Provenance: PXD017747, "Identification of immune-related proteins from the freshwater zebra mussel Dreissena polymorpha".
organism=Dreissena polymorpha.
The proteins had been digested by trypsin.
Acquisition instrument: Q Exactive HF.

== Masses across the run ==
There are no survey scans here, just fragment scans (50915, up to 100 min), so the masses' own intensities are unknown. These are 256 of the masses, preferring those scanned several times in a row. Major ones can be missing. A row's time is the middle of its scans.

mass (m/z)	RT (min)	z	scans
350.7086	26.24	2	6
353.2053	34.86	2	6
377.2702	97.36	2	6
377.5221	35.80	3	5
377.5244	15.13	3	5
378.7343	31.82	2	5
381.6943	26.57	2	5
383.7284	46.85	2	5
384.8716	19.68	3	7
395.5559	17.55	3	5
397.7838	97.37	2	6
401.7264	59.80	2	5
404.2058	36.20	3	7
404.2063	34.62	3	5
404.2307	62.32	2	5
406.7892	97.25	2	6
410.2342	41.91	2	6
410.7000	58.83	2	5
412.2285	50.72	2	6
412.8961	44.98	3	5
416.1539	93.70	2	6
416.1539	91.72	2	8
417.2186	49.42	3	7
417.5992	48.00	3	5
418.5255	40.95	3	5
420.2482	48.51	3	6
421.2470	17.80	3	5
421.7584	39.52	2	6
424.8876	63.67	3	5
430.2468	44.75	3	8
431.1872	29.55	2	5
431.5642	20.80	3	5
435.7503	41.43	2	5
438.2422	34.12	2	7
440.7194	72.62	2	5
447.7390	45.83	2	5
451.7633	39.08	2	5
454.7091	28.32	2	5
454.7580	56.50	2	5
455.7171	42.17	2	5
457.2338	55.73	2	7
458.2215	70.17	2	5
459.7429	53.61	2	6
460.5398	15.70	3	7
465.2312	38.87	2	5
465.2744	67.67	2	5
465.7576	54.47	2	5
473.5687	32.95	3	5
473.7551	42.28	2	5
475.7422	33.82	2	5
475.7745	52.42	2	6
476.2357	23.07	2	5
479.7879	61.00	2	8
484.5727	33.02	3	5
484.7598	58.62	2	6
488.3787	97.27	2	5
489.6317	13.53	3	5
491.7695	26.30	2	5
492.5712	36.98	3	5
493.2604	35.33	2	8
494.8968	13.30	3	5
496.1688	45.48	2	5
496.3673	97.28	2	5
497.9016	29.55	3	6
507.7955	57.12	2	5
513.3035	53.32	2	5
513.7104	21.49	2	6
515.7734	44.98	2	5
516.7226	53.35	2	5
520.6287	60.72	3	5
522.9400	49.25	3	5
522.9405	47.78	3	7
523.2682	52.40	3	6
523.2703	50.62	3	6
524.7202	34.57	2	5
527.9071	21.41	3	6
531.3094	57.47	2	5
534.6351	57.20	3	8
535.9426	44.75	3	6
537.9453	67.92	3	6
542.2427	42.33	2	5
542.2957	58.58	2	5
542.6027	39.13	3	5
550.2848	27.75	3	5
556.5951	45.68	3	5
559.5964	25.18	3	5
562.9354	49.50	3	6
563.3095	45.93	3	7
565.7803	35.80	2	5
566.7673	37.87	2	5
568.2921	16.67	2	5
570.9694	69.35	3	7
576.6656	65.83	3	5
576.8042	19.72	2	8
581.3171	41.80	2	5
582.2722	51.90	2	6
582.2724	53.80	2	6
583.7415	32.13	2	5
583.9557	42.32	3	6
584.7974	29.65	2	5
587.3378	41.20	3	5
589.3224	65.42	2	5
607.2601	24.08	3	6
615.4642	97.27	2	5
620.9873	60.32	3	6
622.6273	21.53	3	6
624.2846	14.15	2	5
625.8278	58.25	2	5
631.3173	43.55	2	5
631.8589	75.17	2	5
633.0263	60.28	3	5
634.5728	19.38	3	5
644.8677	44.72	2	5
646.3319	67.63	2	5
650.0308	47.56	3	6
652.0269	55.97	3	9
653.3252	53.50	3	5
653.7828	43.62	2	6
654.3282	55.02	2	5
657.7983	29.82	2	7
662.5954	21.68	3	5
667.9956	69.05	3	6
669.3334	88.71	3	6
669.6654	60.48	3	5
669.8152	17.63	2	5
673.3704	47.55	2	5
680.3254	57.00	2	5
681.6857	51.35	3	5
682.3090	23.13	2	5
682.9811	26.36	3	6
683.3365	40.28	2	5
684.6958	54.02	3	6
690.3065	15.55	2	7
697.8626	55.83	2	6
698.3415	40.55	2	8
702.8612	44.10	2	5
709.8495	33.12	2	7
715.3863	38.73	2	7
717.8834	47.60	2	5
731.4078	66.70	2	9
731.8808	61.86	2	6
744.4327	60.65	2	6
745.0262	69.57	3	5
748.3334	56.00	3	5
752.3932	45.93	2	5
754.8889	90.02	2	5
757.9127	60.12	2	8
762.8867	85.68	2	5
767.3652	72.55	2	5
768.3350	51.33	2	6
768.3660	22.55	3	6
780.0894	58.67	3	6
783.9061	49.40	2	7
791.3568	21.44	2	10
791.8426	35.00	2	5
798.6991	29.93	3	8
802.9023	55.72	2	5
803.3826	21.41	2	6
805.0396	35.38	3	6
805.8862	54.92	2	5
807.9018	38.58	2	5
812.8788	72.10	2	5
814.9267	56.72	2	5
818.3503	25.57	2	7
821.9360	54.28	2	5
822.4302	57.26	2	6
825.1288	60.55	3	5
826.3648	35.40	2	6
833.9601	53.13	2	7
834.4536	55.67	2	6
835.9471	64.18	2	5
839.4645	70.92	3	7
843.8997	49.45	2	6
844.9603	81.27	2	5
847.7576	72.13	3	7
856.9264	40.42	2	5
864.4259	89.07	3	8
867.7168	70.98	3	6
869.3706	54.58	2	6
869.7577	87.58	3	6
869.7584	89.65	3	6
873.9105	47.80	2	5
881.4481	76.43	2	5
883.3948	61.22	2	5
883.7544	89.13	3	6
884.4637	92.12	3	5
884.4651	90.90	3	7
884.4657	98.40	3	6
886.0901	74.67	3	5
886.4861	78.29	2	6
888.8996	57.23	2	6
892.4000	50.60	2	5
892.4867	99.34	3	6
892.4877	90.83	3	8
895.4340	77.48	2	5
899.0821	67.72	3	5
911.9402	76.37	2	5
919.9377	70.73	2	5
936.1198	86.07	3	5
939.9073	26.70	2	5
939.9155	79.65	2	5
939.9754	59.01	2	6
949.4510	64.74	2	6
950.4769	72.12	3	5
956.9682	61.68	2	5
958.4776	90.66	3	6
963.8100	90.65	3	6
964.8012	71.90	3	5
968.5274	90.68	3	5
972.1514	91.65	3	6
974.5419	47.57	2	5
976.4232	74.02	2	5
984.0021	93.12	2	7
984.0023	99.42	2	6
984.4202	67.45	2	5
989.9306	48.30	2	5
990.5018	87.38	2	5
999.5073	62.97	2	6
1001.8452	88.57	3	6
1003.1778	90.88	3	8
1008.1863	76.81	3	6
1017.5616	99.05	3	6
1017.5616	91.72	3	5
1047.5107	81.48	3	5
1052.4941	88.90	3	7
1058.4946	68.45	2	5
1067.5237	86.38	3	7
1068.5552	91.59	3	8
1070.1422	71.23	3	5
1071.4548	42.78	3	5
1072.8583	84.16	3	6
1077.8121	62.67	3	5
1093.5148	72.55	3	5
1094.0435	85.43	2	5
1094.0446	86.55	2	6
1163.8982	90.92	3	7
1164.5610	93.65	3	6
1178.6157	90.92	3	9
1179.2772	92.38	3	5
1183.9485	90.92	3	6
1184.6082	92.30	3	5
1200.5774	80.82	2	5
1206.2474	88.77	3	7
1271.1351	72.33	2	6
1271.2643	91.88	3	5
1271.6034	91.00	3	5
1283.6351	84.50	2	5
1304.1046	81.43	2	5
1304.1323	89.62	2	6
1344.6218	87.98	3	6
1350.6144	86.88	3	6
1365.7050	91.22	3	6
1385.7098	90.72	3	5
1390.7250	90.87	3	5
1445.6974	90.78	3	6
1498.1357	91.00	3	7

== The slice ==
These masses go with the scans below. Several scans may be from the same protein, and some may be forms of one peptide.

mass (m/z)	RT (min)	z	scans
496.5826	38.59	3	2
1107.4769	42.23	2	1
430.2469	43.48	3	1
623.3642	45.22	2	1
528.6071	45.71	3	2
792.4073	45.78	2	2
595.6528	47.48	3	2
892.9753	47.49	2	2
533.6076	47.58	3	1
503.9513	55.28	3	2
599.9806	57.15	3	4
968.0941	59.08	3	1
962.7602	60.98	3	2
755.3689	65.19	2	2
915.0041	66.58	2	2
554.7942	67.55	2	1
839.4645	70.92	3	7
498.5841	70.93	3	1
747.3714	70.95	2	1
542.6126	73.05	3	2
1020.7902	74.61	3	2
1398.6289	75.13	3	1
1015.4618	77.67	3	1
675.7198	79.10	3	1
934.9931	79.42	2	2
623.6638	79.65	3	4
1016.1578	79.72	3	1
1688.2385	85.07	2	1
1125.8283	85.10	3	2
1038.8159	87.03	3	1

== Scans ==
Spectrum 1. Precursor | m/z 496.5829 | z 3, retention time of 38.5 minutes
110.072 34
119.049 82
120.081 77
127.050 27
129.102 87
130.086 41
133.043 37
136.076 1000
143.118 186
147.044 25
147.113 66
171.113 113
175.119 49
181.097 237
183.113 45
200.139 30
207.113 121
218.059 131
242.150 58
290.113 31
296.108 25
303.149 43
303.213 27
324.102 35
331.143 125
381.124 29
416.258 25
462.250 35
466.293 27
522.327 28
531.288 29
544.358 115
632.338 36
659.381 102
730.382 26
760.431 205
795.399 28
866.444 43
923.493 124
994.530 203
Labelled peaks: -
Candidates, best first: not identified

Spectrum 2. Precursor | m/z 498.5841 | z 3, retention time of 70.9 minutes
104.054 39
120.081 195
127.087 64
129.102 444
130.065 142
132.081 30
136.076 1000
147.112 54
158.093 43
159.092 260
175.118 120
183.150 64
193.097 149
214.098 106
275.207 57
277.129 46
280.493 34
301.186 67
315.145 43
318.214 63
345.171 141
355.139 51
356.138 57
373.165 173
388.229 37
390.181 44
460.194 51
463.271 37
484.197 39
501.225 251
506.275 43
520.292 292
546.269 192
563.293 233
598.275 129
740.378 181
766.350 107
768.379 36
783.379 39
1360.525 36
Labelled peaks: 147.112 -> y1+ +K; 318.214 -> y2+ +K(carb); 506.275 -> y4+ +GM; 563.293 -> y5+ +G; 783.379 -> y7+ +GY; 373.165 -> b2+ +WW; 501.225 -> b3+ +Q; 598.275 -> b4+ +P; 768.379 -> b6+ +LG; 129.102 -> y1-H2O+; 301.186 -> y2-NH3+; 546.269 -> y5-NH3+; 766.350 -> y7-NH3+; 484.197 -> b3-NH3+; 345.171 -> a2+; 315.145 -> int. WQ; 104.054 -> imm(M); 136.076 -> imm(Y); 159.092 -> imm(W)
Candidates, best first:
* WWQPLGYGGMK(carb)K | 0.90

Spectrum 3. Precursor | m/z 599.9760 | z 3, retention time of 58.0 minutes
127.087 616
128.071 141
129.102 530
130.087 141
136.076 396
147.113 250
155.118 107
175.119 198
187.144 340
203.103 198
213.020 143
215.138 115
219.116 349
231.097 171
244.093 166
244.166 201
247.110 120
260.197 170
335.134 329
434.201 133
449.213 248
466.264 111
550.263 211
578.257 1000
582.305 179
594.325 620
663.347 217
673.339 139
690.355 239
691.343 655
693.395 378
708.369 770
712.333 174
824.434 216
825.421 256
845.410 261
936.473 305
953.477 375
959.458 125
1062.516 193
Labelled peaks: 147.113 -> y1+ +K; 260.197 -> y2+ +I; 594.325 -> y5+ +GNY; 693.395 -> y6+ +V; 936.473 -> y8+ +NE; 449.213 -> b3+ +RYE; 578.257 -> b4+ +E; 691.343 -> b5+ +I; 129.102 -> y1-H2O+; 130.087 -> y1-NH3+; 673.339 -> b5-H2O+; 845.410 -> b6-NH3+; 959.458 -> b7-NH3+; 550.263 -> a4+; 663.347 -> a5+; 244.093 -> int. NE; 335.134 -> int. GNY; 434.201 -> int. VGNY; 136.076 -> imm(Y)
Candidates, best first:
* RYEEIK(carb)NEVGNYIK | 0.90

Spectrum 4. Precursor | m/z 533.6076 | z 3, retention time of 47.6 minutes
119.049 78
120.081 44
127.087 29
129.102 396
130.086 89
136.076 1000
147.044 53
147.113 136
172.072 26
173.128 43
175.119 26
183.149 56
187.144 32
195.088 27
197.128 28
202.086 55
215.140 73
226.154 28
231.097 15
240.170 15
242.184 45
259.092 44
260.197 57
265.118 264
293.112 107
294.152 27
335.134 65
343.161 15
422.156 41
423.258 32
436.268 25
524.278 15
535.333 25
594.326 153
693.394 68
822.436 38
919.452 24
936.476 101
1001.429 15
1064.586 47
Against scan 3, the neutral mass is about 199.11 Da lighter. Recurring here: scan 3's y1+, y2+, y5+, y6+ and y8+.
Labelled peaks: 147.113 -> y1+ +K; 260.197 -> y2+ +I; 423.258 -> y3+ +Y; 594.326 -> y5+ +GN; 693.394 -> y6+ +V; 822.436 -> y7+ +E; 936.476 -> y8+ +N; 1064.586 -> y9+ +K; 293.112 -> b2+ +YE; 422.156 -> b3+ +E; 129.102 -> y1-H2O+; 130.086 -> y1-NH3+; 242.184 -> y2-H2O+; 919.452 -> y8-NH3+; 524.278 -> y9-NH3++; 265.118 -> a2+; 172.072 -> int. GN; 231.097 -> int. EE-CO; 259.092 -> int. EE; 335.134 -> int. GNY; 343.161 -> int. NEV; 136.076 -> imm(Y)
Candidates, best first:
* YEEIKNEVGNYIK | 0.99

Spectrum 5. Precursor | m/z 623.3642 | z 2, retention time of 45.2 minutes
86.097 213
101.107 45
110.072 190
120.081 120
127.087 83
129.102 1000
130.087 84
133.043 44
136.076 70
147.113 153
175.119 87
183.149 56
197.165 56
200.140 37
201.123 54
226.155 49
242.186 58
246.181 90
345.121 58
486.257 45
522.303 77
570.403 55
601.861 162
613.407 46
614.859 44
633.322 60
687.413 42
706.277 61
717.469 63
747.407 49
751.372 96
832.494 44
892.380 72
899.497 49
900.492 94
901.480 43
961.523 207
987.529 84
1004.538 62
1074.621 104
Labelled peaks: 147.113 -> y1+ +K; 246.181 -> y2+ +V; 613.407 -> y5+ +PK(carb)V; 1004.538 -> y8+ +EDF; 242.186 -> b2+ +KL; 486.257 -> b4+ +ED; 633.322 -> b5+ +F; 901.480 -> b7+ +PK(carb); 129.102 -> y1-H2O+; 130.087 -> y1-NH3+; 987.529 -> y8-NH3+; 101.107 -> a1+; 614.859 -> parent-NH3++; 86.097 -> imm(L/I); 120.081 -> imm(F)
Candidates, best first:
* KLEDFPK(carb)VVK | 0.55
* K(carb)LEDFPKVVK | 0.35
Too few site-determining ions to place the modification firmly.

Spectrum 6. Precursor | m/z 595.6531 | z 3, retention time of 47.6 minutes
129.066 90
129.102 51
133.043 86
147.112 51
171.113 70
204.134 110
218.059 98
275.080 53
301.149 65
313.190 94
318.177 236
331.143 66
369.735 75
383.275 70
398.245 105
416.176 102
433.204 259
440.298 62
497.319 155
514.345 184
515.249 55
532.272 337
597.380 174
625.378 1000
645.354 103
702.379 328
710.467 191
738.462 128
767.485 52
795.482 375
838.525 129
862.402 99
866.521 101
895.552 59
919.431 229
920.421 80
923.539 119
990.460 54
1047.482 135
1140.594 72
Labelled peaks: 147.112 -> y1+ +K; 204.134 -> y2+ +G; 318.177 -> y3+ +N; 433.204 -> y4+ +D; 532.272 -> y5+ +V; 645.354 -> y6+ +L; 702.379 -> y7+ +G; 862.402 -> y8+ +C(cam); 919.431 -> y9+ +G; 990.460 -> y10+ +A; 1047.482 -> y11+ +G; 383.275 -> b3+ +RIL; 440.298 -> b4+ +G; 497.319 -> b5+ +G; 625.378 -> b6+ +Q; 313.190 -> b6++; 738.462 -> b7+ +L; 369.735 -> b7++; 795.482 -> b8+ +G; 398.245 -> b8++; 866.521 -> b9+ +A; 923.539 -> b10+ +G; 1140.594 -> b12+ +C(cam)G; 129.102 -> y1-H2O+; 301.149 -> y3-NH3+; 416.176 -> y4-NH3+; 515.249 -> y5-NH3+; 597.380 -> a6+; 710.467 -> a7+; 767.485 -> a8+; 838.525 -> a9+; 129.066 -> int. GA; 171.113 -> int. LG; 218.059 -> int. GC(cam); 275.080 -> int. GC(cam)G; 331.143 -> int. C(cam)GL; 133.043 -> imm(C(cam))
Candidates, best first:
* RILGGQLGAGC(cam)GLVDNGK | 0.99

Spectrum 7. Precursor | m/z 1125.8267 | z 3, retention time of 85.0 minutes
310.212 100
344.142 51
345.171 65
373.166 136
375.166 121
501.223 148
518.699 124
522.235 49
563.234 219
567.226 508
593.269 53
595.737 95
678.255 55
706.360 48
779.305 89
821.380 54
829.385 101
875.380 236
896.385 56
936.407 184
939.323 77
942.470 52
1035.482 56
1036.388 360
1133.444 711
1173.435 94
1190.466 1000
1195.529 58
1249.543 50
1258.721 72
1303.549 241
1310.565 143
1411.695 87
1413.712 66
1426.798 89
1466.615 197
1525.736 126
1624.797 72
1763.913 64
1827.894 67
Labelled peaks: 563.234 -> y4+; 678.255 -> y5+ +D; 779.305 -> y6+ +T; 1036.388 -> y8+ +PC(cam); 518.699 -> y8++; 1133.444 -> y9+ +P; 567.226 -> y9++; 1190.466 -> y10+ +G; 595.737 -> y10++; 1303.549 -> y11+ +I; 1466.615 -> y12+ +Y; 373.166 -> b2+ +WW; 501.223 -> b3+ +Q; 875.380 -> b7+; 1249.543 -> b10+ +PYN; 1173.435 -> y10-NH3+; 345.171 -> a2+; 344.142 -> int. LDD; 375.166 -> int. PYN; 522.235 -> int. PYNF; 593.269 -> int. PYNFA
Candidates, best first:
* WWQPGGYPYNFALDDVYIGPPC(cam)TDNC(cam)NR | 0.90
Likely interfering peptide: VFAFYVNNNQLIADSSFFR, 2+, precursor 1126.56. Ions: 829.385 -> y7+; 942.470 -> y8+; 1411.695 -> y12+; 1525.736 -> y13+; 1624.797 -> y14+

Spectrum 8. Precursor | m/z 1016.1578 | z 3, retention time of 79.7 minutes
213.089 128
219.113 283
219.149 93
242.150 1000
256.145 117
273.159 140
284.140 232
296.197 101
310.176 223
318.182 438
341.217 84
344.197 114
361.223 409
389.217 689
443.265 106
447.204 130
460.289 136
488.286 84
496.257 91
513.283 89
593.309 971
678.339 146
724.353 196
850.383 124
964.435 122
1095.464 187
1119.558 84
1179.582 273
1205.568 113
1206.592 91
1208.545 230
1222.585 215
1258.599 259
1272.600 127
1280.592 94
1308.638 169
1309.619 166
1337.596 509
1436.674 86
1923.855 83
Labelled peaks: -
Candidates, best first: not identified

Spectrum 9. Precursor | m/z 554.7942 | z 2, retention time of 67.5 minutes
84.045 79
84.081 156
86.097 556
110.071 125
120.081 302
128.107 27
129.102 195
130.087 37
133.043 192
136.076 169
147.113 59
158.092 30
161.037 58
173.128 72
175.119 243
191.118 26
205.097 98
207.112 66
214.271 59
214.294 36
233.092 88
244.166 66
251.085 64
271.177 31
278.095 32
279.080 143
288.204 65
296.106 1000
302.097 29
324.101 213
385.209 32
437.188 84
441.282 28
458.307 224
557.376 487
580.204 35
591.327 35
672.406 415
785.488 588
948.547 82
Labelled peaks: 175.119 -> y1+ +R; 288.204 -> y2+ +I; 458.307 -> y4+ +GL; 557.376 -> y5+ +V; 672.406 -> y6+ +D; 785.488 -> y7+ +L; 948.547 -> y8+ +Y; 324.101 -> b2+ +C(cam)Y; 437.188 -> b3+ +L; 158.092 -> y1-NH3+; 271.177 -> y2-NH3+; 441.282 -> y4-NH3+; 133.043 -> a1+; 296.106 -> a2+; 385.209 -> int. LDVG; 86.097 -> imm(L/I); 136.076 -> imm(Y)
Candidates, best first:
* C(cam)YLDVGLIR | 0.99

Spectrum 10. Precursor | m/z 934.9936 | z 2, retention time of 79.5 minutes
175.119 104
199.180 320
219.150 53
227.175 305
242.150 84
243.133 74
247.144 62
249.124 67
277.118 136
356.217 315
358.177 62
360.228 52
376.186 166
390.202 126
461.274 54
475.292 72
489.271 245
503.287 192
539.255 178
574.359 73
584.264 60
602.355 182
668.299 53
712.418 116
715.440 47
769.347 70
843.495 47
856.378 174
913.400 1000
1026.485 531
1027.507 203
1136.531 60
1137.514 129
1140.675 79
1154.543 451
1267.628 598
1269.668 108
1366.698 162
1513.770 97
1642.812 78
Labelled peaks: 175.119 -> y1+ +R; 539.255 -> y4+ +SNY; 668.299 -> y5+ +E; 769.347 -> y6+ +T; 856.378 -> y7+ +S; 913.400 -> y8+ +G; 1026.485 -> y9+ +I; 1154.543 -> y10+ +Q; 1267.628 -> y11+ +L; 1366.698 -> y12+ +V; 1513.770 -> y13+ +F; 1642.812 -> y14+ +E; 227.175 -> b2+ +II; 356.217 -> b3+ +E; 503.287 -> b4+ +F; 602.355 -> b5+ +V; 715.440 -> b6+ +L; 843.495 -> b7+ +Q; 1136.531 -> y10-H2O+; 1137.514 -> y10-NH3+; 199.180 -> a2+; 475.292 -> a4+; 574.359 -> a5+; 219.150 -> int. FV-CO; 242.150 -> int. LQ; 243.133 -> int. IE; 247.144 -> int. FV; 249.124 -> int. EF-CO; 277.118 -> int. EF; 358.177 -> int. EFV-H2O; 360.228 -> int. FVL; 376.186 -> int. EFV; 390.202 -> int. IEF; 489.271 -> int. IEFV
Candidates, best first:
* IIEFVLQIGSTESNYR | 0.99

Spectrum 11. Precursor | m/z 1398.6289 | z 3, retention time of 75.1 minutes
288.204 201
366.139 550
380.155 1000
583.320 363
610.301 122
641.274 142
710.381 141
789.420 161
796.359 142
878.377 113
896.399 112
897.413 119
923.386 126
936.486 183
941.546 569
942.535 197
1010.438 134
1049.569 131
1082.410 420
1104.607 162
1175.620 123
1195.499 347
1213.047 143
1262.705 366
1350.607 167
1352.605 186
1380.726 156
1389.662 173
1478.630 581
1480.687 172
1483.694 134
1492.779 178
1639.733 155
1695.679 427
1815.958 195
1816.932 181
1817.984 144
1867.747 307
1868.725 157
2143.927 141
Labelled peaks: 641.274 -> y5+; 1082.410 -> y9+; 1195.499 -> y10+ +L; 1478.630 -> y12+ +PW; 1695.679 -> y14+ +GC(cam); 1867.747 -> y16+ +GD; 896.399 -> b7+; 1350.607 -> b12+; 1639.733 -> y29-H2O++; 878.377 -> b7-H2O+
Candidates, best first:
* WQQHSQTPSGNVWALDNVYLGDGC(cam)PWLC(cam)SGHGYC(cam)NK via the M+2 peak | 0.55

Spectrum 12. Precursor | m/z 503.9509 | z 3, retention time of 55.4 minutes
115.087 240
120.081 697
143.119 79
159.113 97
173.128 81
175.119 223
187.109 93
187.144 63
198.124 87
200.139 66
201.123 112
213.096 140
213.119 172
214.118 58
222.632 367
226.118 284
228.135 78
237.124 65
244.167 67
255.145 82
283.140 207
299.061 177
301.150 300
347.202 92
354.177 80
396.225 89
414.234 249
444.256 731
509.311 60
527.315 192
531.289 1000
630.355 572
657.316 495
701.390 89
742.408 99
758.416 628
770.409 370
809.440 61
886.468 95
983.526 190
Labelled peaks: 175.119 -> y1+ +R; 347.202 -> y3+ +AT; 444.256 -> y4+ +P; 222.632 -> y4++; 531.289 -> y5+ +S; 630.355 -> y6+ +V; 701.390 -> y7+ +A; 758.416 -> y8+ +G; 886.468 -> y9+ +Q; 983.526 -> y10+ +P; 201.123 -> b2+ +IS; 414.234 -> b4+ +VN; 527.315 -> b5+ +L; 809.440 -> b8+ +PQG; 214.118 -> y4-NH3++; 396.225 -> b4-H2O+; 509.311 -> b5-H2O+; 173.128 -> a2+; 159.113 -> int. SV-CO; 187.109 -> int. SV; 198.124 -> int. PQ-CO; 200.139 -> int. NL-CO; 226.118 -> int. PQ; 228.135 -> int. NL; 283.140 -> int. PQG; 301.150 -> int. SVN; 354.177 -> int. PQGA
Candidates, best first:
* ISVNLPQGAVSPATR | 0.99

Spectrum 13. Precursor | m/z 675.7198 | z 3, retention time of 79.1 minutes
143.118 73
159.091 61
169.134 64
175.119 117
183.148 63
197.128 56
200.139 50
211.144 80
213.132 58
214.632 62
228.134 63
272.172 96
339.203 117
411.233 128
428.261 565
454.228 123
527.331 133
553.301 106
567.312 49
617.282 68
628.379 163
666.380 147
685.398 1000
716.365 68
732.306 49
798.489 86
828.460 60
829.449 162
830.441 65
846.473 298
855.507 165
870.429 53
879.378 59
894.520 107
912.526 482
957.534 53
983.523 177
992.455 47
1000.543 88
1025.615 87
Labelled peaks: -
Candidates, best first: none found

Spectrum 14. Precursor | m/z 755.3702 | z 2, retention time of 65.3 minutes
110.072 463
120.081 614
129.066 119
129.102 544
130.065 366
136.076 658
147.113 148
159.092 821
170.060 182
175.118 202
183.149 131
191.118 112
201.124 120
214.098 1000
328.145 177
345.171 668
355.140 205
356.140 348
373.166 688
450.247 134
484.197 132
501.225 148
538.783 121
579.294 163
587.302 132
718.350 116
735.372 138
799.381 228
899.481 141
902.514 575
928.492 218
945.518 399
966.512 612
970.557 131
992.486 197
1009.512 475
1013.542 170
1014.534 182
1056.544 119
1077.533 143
Labelled peaks: 147.113 -> y1+ +K; 579.294 -> y5+; 799.381 -> y7+ +GY; 1009.512 -> y9+ +PL; 373.166 -> b2+ +WW; 501.225 -> b3+ +Q; 129.102 -> y1-H2O+; 945.518 -> y9-CH4SO+; 992.486 -> y9-NH3+; 484.197 -> b3-NH3+; 345.171 -> a2+; 136.076 -> imm(Y); 159.092 -> imm(W)
Candidates, best first:
* WWQPLGYGGM(ox)K(carb)K | 0.40

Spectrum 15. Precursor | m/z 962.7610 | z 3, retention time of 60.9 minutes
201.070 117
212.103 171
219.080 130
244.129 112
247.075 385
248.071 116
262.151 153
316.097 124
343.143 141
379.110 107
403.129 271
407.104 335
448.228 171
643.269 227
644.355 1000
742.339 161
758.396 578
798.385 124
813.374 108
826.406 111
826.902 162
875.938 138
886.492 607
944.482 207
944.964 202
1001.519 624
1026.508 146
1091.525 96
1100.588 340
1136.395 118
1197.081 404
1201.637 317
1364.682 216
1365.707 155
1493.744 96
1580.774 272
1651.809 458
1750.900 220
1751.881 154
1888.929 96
Labelled peaks: 262.151 -> y2+ +SR; 448.228 -> y3+ +W; 644.355 -> y5+ +PV; 758.396 -> y6+ +N; 886.492 -> y7+ +K; 1001.519 -> y8+ +D; 1100.588 -> y9+ +V; 1201.637 -> y10+ +T; 1364.682 -> y11+ +Y; 1493.744 -> y12+ +E; 1580.774 -> y13+ +S; 1651.809 -> y14+ +A; 826.406 -> y14++; 1750.900 -> y15+ +V; 875.938 -> y15++; 944.482 -> y16++ +H; 1091.525 -> y18++ +MY; 1197.081 -> y20++ +PN; 247.075 -> b2+ +MD; 407.104 -> b3+ +C(cam); 1136.395 -> b9+; 219.080 -> a2+; 379.110 -> a3+; 212.103 -> int. PN; 244.129 -> int. DK; 248.071 -> int. C(cam)S; 343.143 -> int. PNM; 643.269 -> int. PNMYH; 742.339 -> int. PNMYHV; 826.902 -> y14++ M+1
Candidates, best first:
* MDC(cam)SPNMYHVASEYTVDKNPVWSR | 0.99

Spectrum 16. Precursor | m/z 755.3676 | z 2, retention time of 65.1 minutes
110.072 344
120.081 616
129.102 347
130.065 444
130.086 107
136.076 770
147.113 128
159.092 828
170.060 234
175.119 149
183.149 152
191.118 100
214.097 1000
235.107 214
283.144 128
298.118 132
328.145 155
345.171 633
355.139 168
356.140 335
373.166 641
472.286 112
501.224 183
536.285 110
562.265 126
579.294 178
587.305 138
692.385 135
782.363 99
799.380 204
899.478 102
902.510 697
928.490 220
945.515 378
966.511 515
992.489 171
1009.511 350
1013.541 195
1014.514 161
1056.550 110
Labelled peaks: 147.113 -> y1+ +K; 579.294 -> y5+; 799.380 -> y7+ +GY; 1009.511 -> y9+ +PL; 373.166 -> b2+ +WW; 501.224 -> b3+ +Q; 129.102 -> y1-H2O+; 130.086 -> y1-NH3+; 562.265 -> y5-NH3+; 945.515 -> y9-CH4SO+; 992.489 -> y9-NH3+; 345.171 -> a2+; 136.076 -> imm(Y); 159.092 -> imm(W)
Candidates, best first:
* WWQPLGYGGM(ox)K(carb)K | 0.40

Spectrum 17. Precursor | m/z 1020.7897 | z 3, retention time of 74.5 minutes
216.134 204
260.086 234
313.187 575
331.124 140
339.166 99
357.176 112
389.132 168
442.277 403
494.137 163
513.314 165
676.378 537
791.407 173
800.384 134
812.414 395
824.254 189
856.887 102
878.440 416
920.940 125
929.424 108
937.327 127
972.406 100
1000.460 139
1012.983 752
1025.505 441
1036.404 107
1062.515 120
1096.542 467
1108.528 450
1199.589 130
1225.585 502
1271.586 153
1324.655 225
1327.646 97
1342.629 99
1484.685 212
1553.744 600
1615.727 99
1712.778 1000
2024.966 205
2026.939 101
Labelled peaks: 442.277 -> y4+; 513.314 -> y5+ +A; 676.378 -> y6+ +Y; 791.407 -> y7+ +D; 878.440 -> y8+ +S; 1025.505 -> y9+ +F; 1096.542 -> y10+ +A; 1225.585 -> y11+ +E; 1324.655 -> y12+ +V; 1484.685 -> y13+ +C(cam); 1615.727 -> y14+ +M; 1712.778 -> y15+ +P; 856.887 -> y15++; 920.940 -> y16++ +K; 2024.966 -> y18+ +PS; 1012.983 -> y18++; 1062.515 -> y19++ +V; 260.086 -> b3+ +SGD; 331.124 -> b4+ +A; 824.254 -> b8+; 1036.404 -> b10+ +LV; 972.406 -> b10-CH4SO+; 216.134 -> int. SK; 313.187 -> int. PSK; 389.132 -> int. PMC(cam); 494.137 -> int. DAC(cam)M(ox)
Candidates, best first:
* SGDAC(cam)M(ox)ADLVPSKPMC(cam)VEAFSDYAPLGR | 0.99

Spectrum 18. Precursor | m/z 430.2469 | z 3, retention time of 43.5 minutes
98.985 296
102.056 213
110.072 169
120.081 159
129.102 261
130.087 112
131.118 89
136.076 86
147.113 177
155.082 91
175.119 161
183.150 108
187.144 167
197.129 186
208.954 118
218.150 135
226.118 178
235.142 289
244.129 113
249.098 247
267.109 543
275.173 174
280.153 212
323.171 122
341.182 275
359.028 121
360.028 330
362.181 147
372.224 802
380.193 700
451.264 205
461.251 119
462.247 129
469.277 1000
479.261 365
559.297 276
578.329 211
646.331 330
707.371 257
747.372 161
Labelled peaks: 147.113 -> y1+ +K; 218.150 -> y2+ +A; 275.173 -> y3+ +G; 372.224 -> y4+ +P; 469.277 -> y5+ +P; 235.142 -> y5++; 267.109 -> b2+ +EH; 380.193 -> b3+ +I; 479.261 -> b4+ +V; 578.329 -> b5+ +V; 707.371 -> b6+ +E; 129.102 -> y1-H2O+; 130.087 -> y1-NH3+; 249.098 -> b2-H2O+; 362.181 -> b3-H2O+; 461.251 -> b4-H2O+; 102.056 -> a1+; 451.264 -> a4+; 155.082 -> int. PG; 226.118 -> int. PGA; 323.171 -> int. PPGA; 110.072 -> imm(H)
Candidates, best first:
* EHIVVELPPGAK | 0.99

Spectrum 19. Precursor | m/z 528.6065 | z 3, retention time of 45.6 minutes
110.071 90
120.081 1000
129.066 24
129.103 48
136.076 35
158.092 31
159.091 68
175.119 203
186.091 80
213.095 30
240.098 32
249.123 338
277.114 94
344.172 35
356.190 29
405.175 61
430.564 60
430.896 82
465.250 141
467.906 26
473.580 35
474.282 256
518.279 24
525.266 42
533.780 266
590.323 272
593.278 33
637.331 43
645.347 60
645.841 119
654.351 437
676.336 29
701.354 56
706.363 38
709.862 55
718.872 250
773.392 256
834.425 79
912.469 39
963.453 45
Labelled peaks: 175.119 -> y1+ +R; 474.282 -> y3+ +LW; 676.336 -> y5+ +SD; 773.392 -> y6+ +P; 465.250 -> y7++ +R; 533.780 -> y8++ +H; 590.323 -> y9++ +L; 654.351 -> y10++ +Q; 718.872 -> y11++ +E; 405.175 -> b3+ +FEQ; 158.092 -> y1-NH3+; 344.172 -> y2-NH3+; 912.469 -> y7-NH3+; 525.266 -> y8-NH3++; 645.347 -> y10-H2O++; 645.841 -> y10-NH3++; 709.862 -> y11-H2O++; 249.123 -> a2+; 110.071 -> imm(H); 120.081 -> imm(F); 159.091 -> imm(W)
Candidates, best first:
* FEQLHRPSDLWR | 0.99

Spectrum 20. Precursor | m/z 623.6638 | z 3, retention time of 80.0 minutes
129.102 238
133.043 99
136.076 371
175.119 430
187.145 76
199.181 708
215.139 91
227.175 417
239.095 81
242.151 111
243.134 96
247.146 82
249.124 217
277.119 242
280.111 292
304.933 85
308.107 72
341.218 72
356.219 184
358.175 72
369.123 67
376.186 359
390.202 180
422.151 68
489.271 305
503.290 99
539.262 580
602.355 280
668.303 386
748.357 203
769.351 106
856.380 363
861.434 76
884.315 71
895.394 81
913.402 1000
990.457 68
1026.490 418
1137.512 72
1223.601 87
Same neutral mass as scan 10, at another charge and at about the same time. The peaks in common include that scan's b5+, y1+, y4+, y5+, y6+, y7+, y8+ and y9+.
Labelled peaks: 175.119 -> y1+ +R; 539.262 -> y4+ +SNY; 668.303 -> y5+ +E; 769.351 -> y6+ +T; 856.380 -> y7+ +S; 913.402 -> y8+ +G; 1026.490 -> y9+ +I; 227.175 -> b2+ +II; 356.219 -> b3+ +E; 503.290 -> b4+ +F; 602.355 -> b5+ +V; 895.394 -> y8-H2O+; 1137.512 -> y10-NH3+; 199.181 -> a2+; 215.139 -> int. IE-CO; 242.151 -> int. LQ; 243.134 -> int. IE; 247.146 -> int. FV; 249.124 -> int. EF-CO; 277.119 -> int. EF; 341.218 -> int. VLQ; 358.175 -> int. EFV-H2O; 376.186 -> int. EFV; 390.202 -> int. IEF; 489.271 -> int. IEFV; 136.076 -> imm(Y)
Candidates, best first:
* IIEFVLQIGSTESNYR | 0.99

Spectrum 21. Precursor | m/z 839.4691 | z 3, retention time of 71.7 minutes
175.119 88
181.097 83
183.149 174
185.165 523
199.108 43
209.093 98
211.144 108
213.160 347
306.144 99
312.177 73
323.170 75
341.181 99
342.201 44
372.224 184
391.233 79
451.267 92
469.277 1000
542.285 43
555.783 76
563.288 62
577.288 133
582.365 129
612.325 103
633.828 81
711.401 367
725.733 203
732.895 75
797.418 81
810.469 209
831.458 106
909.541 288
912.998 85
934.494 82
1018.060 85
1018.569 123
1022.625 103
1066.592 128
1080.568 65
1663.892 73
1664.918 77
Labelled peaks: -
Candidates, best first: no reliable match

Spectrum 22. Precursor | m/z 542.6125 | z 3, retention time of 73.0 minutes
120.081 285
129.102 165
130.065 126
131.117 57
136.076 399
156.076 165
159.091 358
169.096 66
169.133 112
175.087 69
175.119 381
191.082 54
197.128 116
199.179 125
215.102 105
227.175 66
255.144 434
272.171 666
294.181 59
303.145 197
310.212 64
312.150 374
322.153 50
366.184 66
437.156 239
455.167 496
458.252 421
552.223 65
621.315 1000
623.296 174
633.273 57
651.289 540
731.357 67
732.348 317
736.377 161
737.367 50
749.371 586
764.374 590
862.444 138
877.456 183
Labelled peaks: 175.119 -> y1+ +R; 272.171 -> y2+ +P; 458.252 -> y3+ +W; 621.315 -> y4+ +Y; 749.371 -> y5+ +Q; 455.167 -> b3+ +W(ox)DH; 552.223 -> b4+ +P; 651.289 -> b5+ +V; 764.374 -> b6+ +L; 877.456 -> b7+ +L; 255.144 -> y2-NH3+; 732.348 -> y5-NH3+; 437.156 -> b3-H2O+; 633.273 -> b5-H2O+; 175.087 -> a1+; 623.296 -> a5+; 736.377 -> a6+; 169.133 -> int. PV-CO; 197.128 -> int. PV; 199.179 -> int. LL-CO; 227.175 -> int. LL; 310.212 -> int. PVL; 136.076 -> imm(Y); 159.091 -> imm(W)
Candidates, best first:
* W(ox)DHPVLLQYWPR | 0.60
* WDH(ox)PVLLQYWPR | 0.15
Too few site-determining ions to place the modification firmly.

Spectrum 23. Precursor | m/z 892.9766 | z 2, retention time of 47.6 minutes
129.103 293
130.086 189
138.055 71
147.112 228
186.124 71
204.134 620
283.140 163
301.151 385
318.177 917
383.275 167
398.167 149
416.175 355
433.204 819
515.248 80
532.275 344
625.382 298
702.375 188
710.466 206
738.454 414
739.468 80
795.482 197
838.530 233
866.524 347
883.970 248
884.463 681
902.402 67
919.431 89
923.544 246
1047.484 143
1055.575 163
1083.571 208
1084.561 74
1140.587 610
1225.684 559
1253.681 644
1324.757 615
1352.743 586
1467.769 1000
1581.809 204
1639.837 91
Same neutral mass as scan 6, at another charge and at about the same time. Shared peaks include that scan's y1+, y2+, y3+, y4+, y5+, y7+, y9+ and y11+.
Labelled peaks: 147.112 -> y1+ +K; 204.134 -> y2+ +G; 318.177 -> y3+ +N; 433.204 -> y4+ +D; 532.275 -> y5+ +V; 702.375 -> y7+ +GL; 919.431 -> y9+ +GC(cam); 1047.484 -> y11+ +GA; 383.275 -> b3+ +RIL; 625.382 -> b6+ +GGQ; 738.454 -> b7+ +L; 795.482 -> b8+ +G; 866.524 -> b9+ +A; 923.544 -> b10+ +G; 1083.571 -> b11+ +C(cam); 1140.587 -> b12+ +G; 1253.681 -> b13+ +L; 1352.743 -> b14+ +V; 1467.769 -> b15+ +D; 1581.809 -> b16+ +N; 129.103 -> y1-H2O+; 130.086 -> y1-NH3+; 186.124 -> y2-H2O+; 301.151 -> y3-NH3+; 416.175 -> y4-NH3+; 515.248 -> y5-NH3+; 902.402 -> y9-NH3+; 710.466 -> a7+; 838.530 -> a9+; 1055.575 -> a11+; 1225.684 -> a13+; 1324.757 -> a14+; 883.970 -> parent-H2O++; 884.463 -> parent-NH3++
Candidates, best first:
* RILGGQLGAGC(cam)GLVDNGK | 0.99

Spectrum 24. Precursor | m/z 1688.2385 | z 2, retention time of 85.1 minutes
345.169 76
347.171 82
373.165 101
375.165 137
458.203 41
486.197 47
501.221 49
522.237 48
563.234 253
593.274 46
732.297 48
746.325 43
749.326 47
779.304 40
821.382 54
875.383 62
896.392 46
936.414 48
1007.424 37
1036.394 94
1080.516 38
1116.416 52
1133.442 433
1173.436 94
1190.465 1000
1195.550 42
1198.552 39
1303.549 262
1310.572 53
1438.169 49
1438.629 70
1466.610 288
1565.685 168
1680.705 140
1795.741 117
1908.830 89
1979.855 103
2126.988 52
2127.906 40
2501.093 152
The same neutral mass as scan 7, in a different charge state and at about the same time. Recurring here: scan 7's b7+, y4+, y6+, y8+, y9+, y10+, y11+ and y12+.
Labelled peaks: 563.234 -> y4+; 779.304 -> y6+ +TD; 1036.394 -> y8+ +PC(cam); 1133.442 -> y9+ +P; 1190.465 -> y10+ +G; 1303.549 -> y11+ +I; 1466.610 -> y12+ +Y; 1565.685 -> y13+ +V; 1680.705 -> y14+ +D; 1795.741 -> y15+ +D; 1908.830 -> y16+ +L; 1979.855 -> y17+ +A; 2501.093 -> y21+; 373.165 -> b2+ +WW; 501.221 -> b3+ +Q; 875.383 -> b7+; 1116.416 -> y9-NH3+; 1173.436 -> y10-NH3+; 345.169 -> a2+; 375.165 -> int. PYN; 522.237 -> int. PYNF; 593.274 -> int. PYNFA
Candidates, best first:
* WWQPGGYPYNFALDDVYIGPPC(cam)TDNC(cam)NR | 0.99

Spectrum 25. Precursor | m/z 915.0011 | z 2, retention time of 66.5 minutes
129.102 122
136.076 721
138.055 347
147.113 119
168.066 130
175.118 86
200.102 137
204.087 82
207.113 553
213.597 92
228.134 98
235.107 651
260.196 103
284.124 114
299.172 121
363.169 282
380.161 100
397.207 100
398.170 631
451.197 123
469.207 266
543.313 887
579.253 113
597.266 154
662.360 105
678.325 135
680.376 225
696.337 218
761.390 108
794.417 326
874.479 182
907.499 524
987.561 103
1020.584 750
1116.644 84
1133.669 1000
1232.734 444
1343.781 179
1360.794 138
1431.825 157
Labelled peaks: 147.113 -> y1+ +K; 260.196 -> y2+ +I; 543.313 -> y5+ +PGE; 680.376 -> y6+ +H; 794.417 -> y7+ +N; 907.499 -> y8+ +L; 1020.584 -> y9+ +I; 1133.669 -> y10+ +I; 1232.734 -> y11+ +V; 1360.794 -> y12+ +Q; 1431.825 -> y13+ +A; 235.107 -> b2+ +SF; 398.170 -> b3+ +Y; 469.207 -> b4+ +A; 597.266 -> b5+ +Q; 696.337 -> b6+ +V; 129.102 -> y1-H2O+; 662.360 -> y6-H2O+; 1116.644 -> y10-NH3+; 380.161 -> b3-H2O+; 451.197 -> b4-H2O+; 579.253 -> b5-H2O+; 678.325 -> b6-H2O+; 207.113 -> a2+; 200.102 -> int. AQ; 228.134 -> int. QV; 284.124 -> int. PGE; 299.172 -> int. AQV; 363.169 -> int. YAQ; 397.207 -> int. PGEI; 136.076 -> imm(Y)
Candidates, best first:
* SFYAQVIILNHPGEIK | 0.99

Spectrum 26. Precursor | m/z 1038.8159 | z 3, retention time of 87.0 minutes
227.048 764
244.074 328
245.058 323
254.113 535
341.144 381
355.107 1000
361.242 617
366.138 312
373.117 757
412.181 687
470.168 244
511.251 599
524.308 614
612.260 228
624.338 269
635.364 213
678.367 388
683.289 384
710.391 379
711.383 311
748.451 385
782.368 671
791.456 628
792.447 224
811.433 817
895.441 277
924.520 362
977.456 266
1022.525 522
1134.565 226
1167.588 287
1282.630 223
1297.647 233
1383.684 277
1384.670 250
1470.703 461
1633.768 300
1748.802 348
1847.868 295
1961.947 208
Labelled peaks: 361.242 -> y3+ +TLK; 524.308 -> y4+ +Y; 710.391 -> y5+ +W; 811.433 -> y6+ +T; 924.520 -> y7+ +I; 1167.588 -> y9+ +NE; 1282.630 -> y10+ +D; 1383.684 -> y11+ +T; 1470.703 -> y12+ +S; 1633.768 -> y13+ +Y; 1748.802 -> y14+ +D; 1847.868 -> y15+ +V; 245.058 -> b2+ +C(pyrocam)T; 373.117 -> b3+ +Q; 470.168 -> b4+ +P; 227.048 -> b2-H2O+; 355.107 -> b3-H2O+; 341.144 -> int. PNE; 412.181 -> int. PNEA; 511.251 -> int. PNEAV; 612.260 -> int. PSSPNE; 624.338 -> int. PNEAVI
Candidates, best first:
* C(pyrocam)TQPSSPNEAVIVDYSTDNEITWYTLK | 0.75

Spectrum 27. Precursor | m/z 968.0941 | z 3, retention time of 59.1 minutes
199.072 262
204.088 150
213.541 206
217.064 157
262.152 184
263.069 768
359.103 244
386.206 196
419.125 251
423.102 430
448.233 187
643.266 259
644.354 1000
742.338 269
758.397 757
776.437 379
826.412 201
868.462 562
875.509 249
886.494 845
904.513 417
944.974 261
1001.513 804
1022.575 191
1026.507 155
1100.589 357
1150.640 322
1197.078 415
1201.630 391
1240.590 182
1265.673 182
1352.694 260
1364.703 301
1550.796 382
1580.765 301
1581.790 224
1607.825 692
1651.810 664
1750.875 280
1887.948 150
Relative to scan 15, the neutral mass is about 16.00 Da heavier. Recurring here: scan 15's y9+, y10+, y11+, y13+, y14+, y14++, y15+ and y20++. Moved by the same mass: that scan's b2+ to 263.069, b3+ to 423.102.
Labelled peaks: 262.152 -> y2+ +SR; 448.233 -> y3+ +W; 644.354 -> y5+ +PV; 758.397 -> y6+ +N; 886.494 -> y7+ +K; 1001.513 -> y8+ +D; 1100.589 -> y9+ +V; 1201.630 -> y10+ +T; 1364.703 -> y11+ +Y; 1580.765 -> y13+ +SE; 1651.810 -> y14+ +A; 826.412 -> y14++; 1750.875 -> y15+ +V; 1887.948 -> y16+ +H; 1197.078 -> y20++; 1240.590 -> y21++ +S; 263.069 -> b2+ +M(ox)D; 423.102 -> b3+ +C(cam); 199.072 -> b2-CH4SO+; 359.103 -> b3-CH4SO+; 643.266 -> int. PNMYH; 742.338 -> int. PNMYHV
Candidates, best first:
* M(ox)DC(cam)SPNMYHVASEYTVDKNPVWSR | 0.99

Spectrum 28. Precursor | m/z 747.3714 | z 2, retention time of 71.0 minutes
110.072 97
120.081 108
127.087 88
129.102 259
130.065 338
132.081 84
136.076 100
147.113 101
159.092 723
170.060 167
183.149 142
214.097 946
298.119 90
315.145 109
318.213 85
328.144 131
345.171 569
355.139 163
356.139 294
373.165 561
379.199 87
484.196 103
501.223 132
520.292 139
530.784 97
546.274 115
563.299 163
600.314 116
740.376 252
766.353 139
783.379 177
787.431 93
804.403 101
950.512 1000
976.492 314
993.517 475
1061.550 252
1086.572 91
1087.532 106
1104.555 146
Same neutral mass as scan 2, in a different charge state and at about the same time. The peaks in common include that scan's b2+, b3+, y1+, y2+, y5+ and y7+.
Labelled peaks: 147.113 -> y1+ +K; 318.213 -> y2+ +K(carb); 563.299 -> y5+ +GGM; 783.379 -> y7+ +GY; 993.517 -> y9+ +PL; 373.165 -> b2+ +WW; 501.223 -> b3+ +Q; 129.102 -> y1-H2O+; 546.274 -> y5-NH3+; 766.353 -> y7-NH3+; 976.492 -> y9-NH3+; 1104.555 -> y10-NH3+; 484.196 -> b3-NH3+; 345.171 -> a2+; 315.145 -> int. WQ; 136.076 -> imm(Y); 159.092 -> imm(W)
Candidates, best first:
* WWQPLGYGGMK(carb)K | 0.90

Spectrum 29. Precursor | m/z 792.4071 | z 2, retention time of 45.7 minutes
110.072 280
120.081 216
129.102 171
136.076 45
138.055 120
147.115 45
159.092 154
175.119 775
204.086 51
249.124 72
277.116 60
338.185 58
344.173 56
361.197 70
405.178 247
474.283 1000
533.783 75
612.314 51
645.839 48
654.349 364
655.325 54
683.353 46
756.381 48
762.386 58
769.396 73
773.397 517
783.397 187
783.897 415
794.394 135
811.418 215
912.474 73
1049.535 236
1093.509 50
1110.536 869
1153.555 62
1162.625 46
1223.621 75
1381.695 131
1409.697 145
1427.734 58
Same neutral mass as scan 19, in a different charge state and at about the same time. Shared peaks include that scan's b3+, y1+, y3+, y6+, y8++ and y10++.
Labelled peaks: 175.119 -> y1+ +R; 361.197 -> y2+ +W; 474.283 -> y3+ +L; 773.397 -> y6+ +PSD; 533.783 -> y8++ +HR; 654.349 -> y10++ +QL; 277.116 -> b2+ +FE; 405.178 -> b3+ +Q; 655.325 -> b5+ +LH; 811.418 -> b6+ +R; 1110.536 -> b9+ +PSD; 1223.621 -> b10+ +L; 612.314 -> b10++; 1409.697 -> b11+ +W; 344.173 -> y2-NH3+; 912.474 -> y7-NH3+; 1049.535 -> y8-NH3+; 1162.625 -> y9-NH3+; 645.839 -> y10-NH3++; 794.394 -> b6-NH3+; 1093.509 -> b9-NH3+; 249.124 -> a2+; 1381.695 -> a11+; 783.397 -> parent-H2O++; 783.897 -> parent-NH3++; 110.072 -> imm(H); 120.081 -> imm(F); 159.092 -> imm(W)
Candidates, best first:
* FEQLHRPSDLWR | 0.99

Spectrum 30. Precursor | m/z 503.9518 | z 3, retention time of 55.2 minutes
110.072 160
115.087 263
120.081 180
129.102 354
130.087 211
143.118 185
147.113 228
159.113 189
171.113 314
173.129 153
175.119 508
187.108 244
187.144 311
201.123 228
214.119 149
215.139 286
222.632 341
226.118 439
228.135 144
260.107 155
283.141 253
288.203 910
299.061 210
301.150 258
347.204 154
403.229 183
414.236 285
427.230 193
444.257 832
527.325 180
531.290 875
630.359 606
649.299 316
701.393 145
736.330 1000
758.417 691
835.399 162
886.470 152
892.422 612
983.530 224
The same precursor as scan 12 and at about the same time. Shared peaks include scan 12's y4+, y4++, y5+, y6+, y7+, y8+, y9+ and y10+.
Labelled peaks: 175.119 -> y1+ +R; 347.204 -> y3+ +AT; 444.257 -> y4+ +P; 222.632 -> y4++; 531.290 -> y5+ +S; 630.359 -> y6+ +V; 701.393 -> y7+ +A; 758.417 -> y8+ +G; 886.470 -> y9+ +Q; 983.530 -> y10+ +P; 201.123 -> b2+ +IS; 414.236 -> b4+ +VN; 527.325 -> b5+ +L; 427.230 -> y4-NH3+; 214.119 -> y4-NH3++; 173.129 -> a2+; 159.113 -> int. SV-CO; 187.108 -> int. SV; 226.118 -> int. PQ; 228.135 -> int. NL; 283.141 -> int. PQG; 301.150 -> int. SVN
Candidates, best first:
* ISVNLPQGAVSPATR | 0.99
Likely interfering peptide: LGVSMDDLR, 2+, precursor 503.26. Ions: 171.113 -> b2+; 288.203 -> y2+; 403.229 -> y3+; 649.299 -> y5+; 736.330 -> y6+; 835.399 -> y7+; 892.422 -> y8+

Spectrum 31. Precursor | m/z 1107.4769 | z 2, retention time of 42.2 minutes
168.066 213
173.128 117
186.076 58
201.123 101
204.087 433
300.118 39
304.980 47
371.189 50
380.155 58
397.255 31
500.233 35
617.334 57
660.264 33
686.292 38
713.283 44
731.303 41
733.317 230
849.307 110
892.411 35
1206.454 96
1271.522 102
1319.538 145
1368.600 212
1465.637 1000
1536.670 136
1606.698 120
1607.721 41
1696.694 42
Labelled peaks: 397.255 -> y3+ +HLK; 617.334 -> y5+ +GY; 892.411 -> y7+ +C(cam)D; 1271.522 -> y10+ +SYE; 1368.600 -> y11+ +P; 1465.637 -> y12+ +P; 733.317 -> y12++; 1536.670 -> y13+ +A; 1696.694 -> y14+ +C(cam); 201.123 -> b2+ +TV; 371.189 -> b4-H2O+; 500.233 -> b5-H2O+; 660.264 -> b6-H2O+; 731.303 -> b7-H2O+; 173.128 -> a2+
Candidates, best first:
* TVTSEC(cam)APPSYEC(cam)DGYHLK | 0.99

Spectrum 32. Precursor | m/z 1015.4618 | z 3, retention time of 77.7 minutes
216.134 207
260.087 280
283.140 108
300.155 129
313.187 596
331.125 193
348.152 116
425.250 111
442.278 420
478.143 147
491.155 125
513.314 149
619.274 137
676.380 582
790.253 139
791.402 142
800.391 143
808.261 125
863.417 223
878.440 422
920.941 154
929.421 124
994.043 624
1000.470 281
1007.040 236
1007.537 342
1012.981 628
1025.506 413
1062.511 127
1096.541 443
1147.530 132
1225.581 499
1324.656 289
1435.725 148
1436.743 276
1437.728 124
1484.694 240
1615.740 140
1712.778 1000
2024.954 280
Relative to scan 17, this peptide measures about 15.98 Da lighter. The peaks in common include scan 17's y12+, y13+, y14+, y15+, y16++, y18+, y18++ and y19++. Shifted by that mass: scan 17's b8+ to 808.261.
Labelled peaks: 442.278 -> y4+; 513.314 -> y5+ +A; 676.380 -> y6+ +Y; 791.402 -> y7+ +D; 878.440 -> y8+ +S; 1025.506 -> y9+ +F; 1096.541 -> y10+ +A; 1225.581 -> y11+ +E; 1324.656 -> y12+ +V; 1484.694 -> y13+ +C(cam); 1615.740 -> y14+ +M; 1712.778 -> y15+ +P; 920.941 -> y16++ +K; 2024.954 -> y18+ +PS; 1012.981 -> y18++; 1062.511 -> y19++ +V; 260.087 -> b3+ +SGD; 331.125 -> b4+ +A; 491.155 -> b5+ +C(cam); 808.261 -> b8+ +MAD; 425.250 -> y4-NH3+; 790.253 -> b8-H2O+; 216.134 -> int. SK; 300.155 -> int. ADL; 313.187 -> int. PSK; 478.143 -> int. DAC(cam)M
Candidates, best first:
* SGDAC(cam)MADLVPSKPMC(cam)VEAFSDYAPLGR | 0.99

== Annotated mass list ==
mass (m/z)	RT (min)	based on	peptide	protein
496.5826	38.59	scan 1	no label	-
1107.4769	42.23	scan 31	TVTSEC(cam)APPSYEC(cam)DGYHLK	Reelin (A0A9D4FR46)
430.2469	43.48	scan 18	EHIVVELPPGAK	Reelin (A0A9D4FR46)
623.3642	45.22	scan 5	KLEDFPK(carb)VVK (site uncertain)	Elongation factor 1-alpha (A0A9D3Z4Q3)
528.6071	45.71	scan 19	FEQLHRPSDLWR	Reelin (A0A9D4FR46)
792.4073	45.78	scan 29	FEQLHRPSDLWR	Reelin (A0A9D4FR46)
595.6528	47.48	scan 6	RILGGQLGAGC(cam)GLVDNGK	Reelin (A0A9D4FR46)
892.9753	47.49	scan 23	RILGGQLGAGC(cam)GLVDNGK	Reelin (A0A9D4FR46)
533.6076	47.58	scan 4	YEEIKNEVGNYIK	Elongation factor 1-alpha (A0A9D3Z4Q3)
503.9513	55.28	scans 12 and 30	ISVNLPQGAVSPATR	Reelin (A0A9D4FR46)
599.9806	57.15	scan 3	RYEEIK(carb)NEVGNYIK	Elongation factor 1-alpha (A0A9D3Z4Q3)
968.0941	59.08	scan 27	M(ox)DC(cam)SPNMYHVASEYTVDKNPVWSR	a variant or close relative of Reelin (A0A9D4FR46)
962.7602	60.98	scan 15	MDC(cam)SPNMYHVASEYTVDKNPVWSR	a variant or close relative of Reelin (A0A9D4FR46)
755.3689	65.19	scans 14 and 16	WWQPLGYGGM(ox)K(carb)K (only a guess)	Reelin (A0A9D4FR46), if the peptide is right
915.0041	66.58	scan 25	SFYAQVIILNHPGEIK	Elongation factor 1-alpha (A0A9D3Z4Q3)
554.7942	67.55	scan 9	C(cam)YLDVGLIR	Large ribosomal subunit protein uL18 (A0A9D4J6Z2)
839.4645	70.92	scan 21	no label	-
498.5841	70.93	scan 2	WWQPLGYGGMK(carb)K	Reelin (A0A9D4FR46)
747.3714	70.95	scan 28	WWQPLGYGGMK(carb)K	Reelin (A0A9D4FR46)
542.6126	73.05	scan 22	W(ox)DHPVLLQYWPR (uncertain)	Reelin (A0A9D4FR46), if the peptide is right
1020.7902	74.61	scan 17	SGDAC(cam)M(ox)ADLVPSKPMC(cam)VEAFSDYAPLGR	Elongation factor 1-alpha (A0A9D3Z4Q3)
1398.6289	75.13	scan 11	WQQHSQTPSGNVWALDNVYLGDGC(cam)PWLC(cam)SGHGYC(cam)NK via the M+2 peak (uncertain)	Reelin (A0A9D4FR46), if the peptide is right
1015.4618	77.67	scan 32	SGDAC(cam)MADLVPSKPMC(cam)VEAFSDYAPLGR	Elongation factor 1-alpha (A0A9D3Z4Q3)
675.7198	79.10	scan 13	no label	-
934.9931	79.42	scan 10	IIEFVLQIGSTESNYR	Reelin (A0A9D4FR46)
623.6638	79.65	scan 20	IIEFVLQIGSTESNYR	Reelin (A0A9D4FR46)
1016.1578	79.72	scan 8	no label	-
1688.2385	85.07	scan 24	WWQPGGYPYNFALDDVYIGPPC(cam)TDNC(cam)NR	Reelin (A0A9D4FR46)
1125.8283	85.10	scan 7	WWQPGGYPYNFALDDVYIGPPC(cam)TDNC(cam)NR	Reelin (A0A9D4FR46)
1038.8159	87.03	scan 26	C(pyrocam)TQPSSPNEAVIVDYSTDNEITWYTLK (uncertain)	Reelin (A0A9D4FR46), if the peptide is right

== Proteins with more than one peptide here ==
- Scans 2, 6, 7, 10, 12, 15, 18, 19, 20, 23, 24, 27, 28, 29, 30 and 31: 9 peptides of Reelin (DPMN_131701, A0A9D4FR46) or of its close relatives. Scans 11, 14, 16, 22 and 26 may belong here too.
- Scans 3, 4, 5, 17, 25 and 32: 5 peptides of Elongation factor 1-alpha (DPMN_070061, A0A9D3Z4Q3). These scans cover residues 166-179, 339-354 and 386-423 of its 459 residues.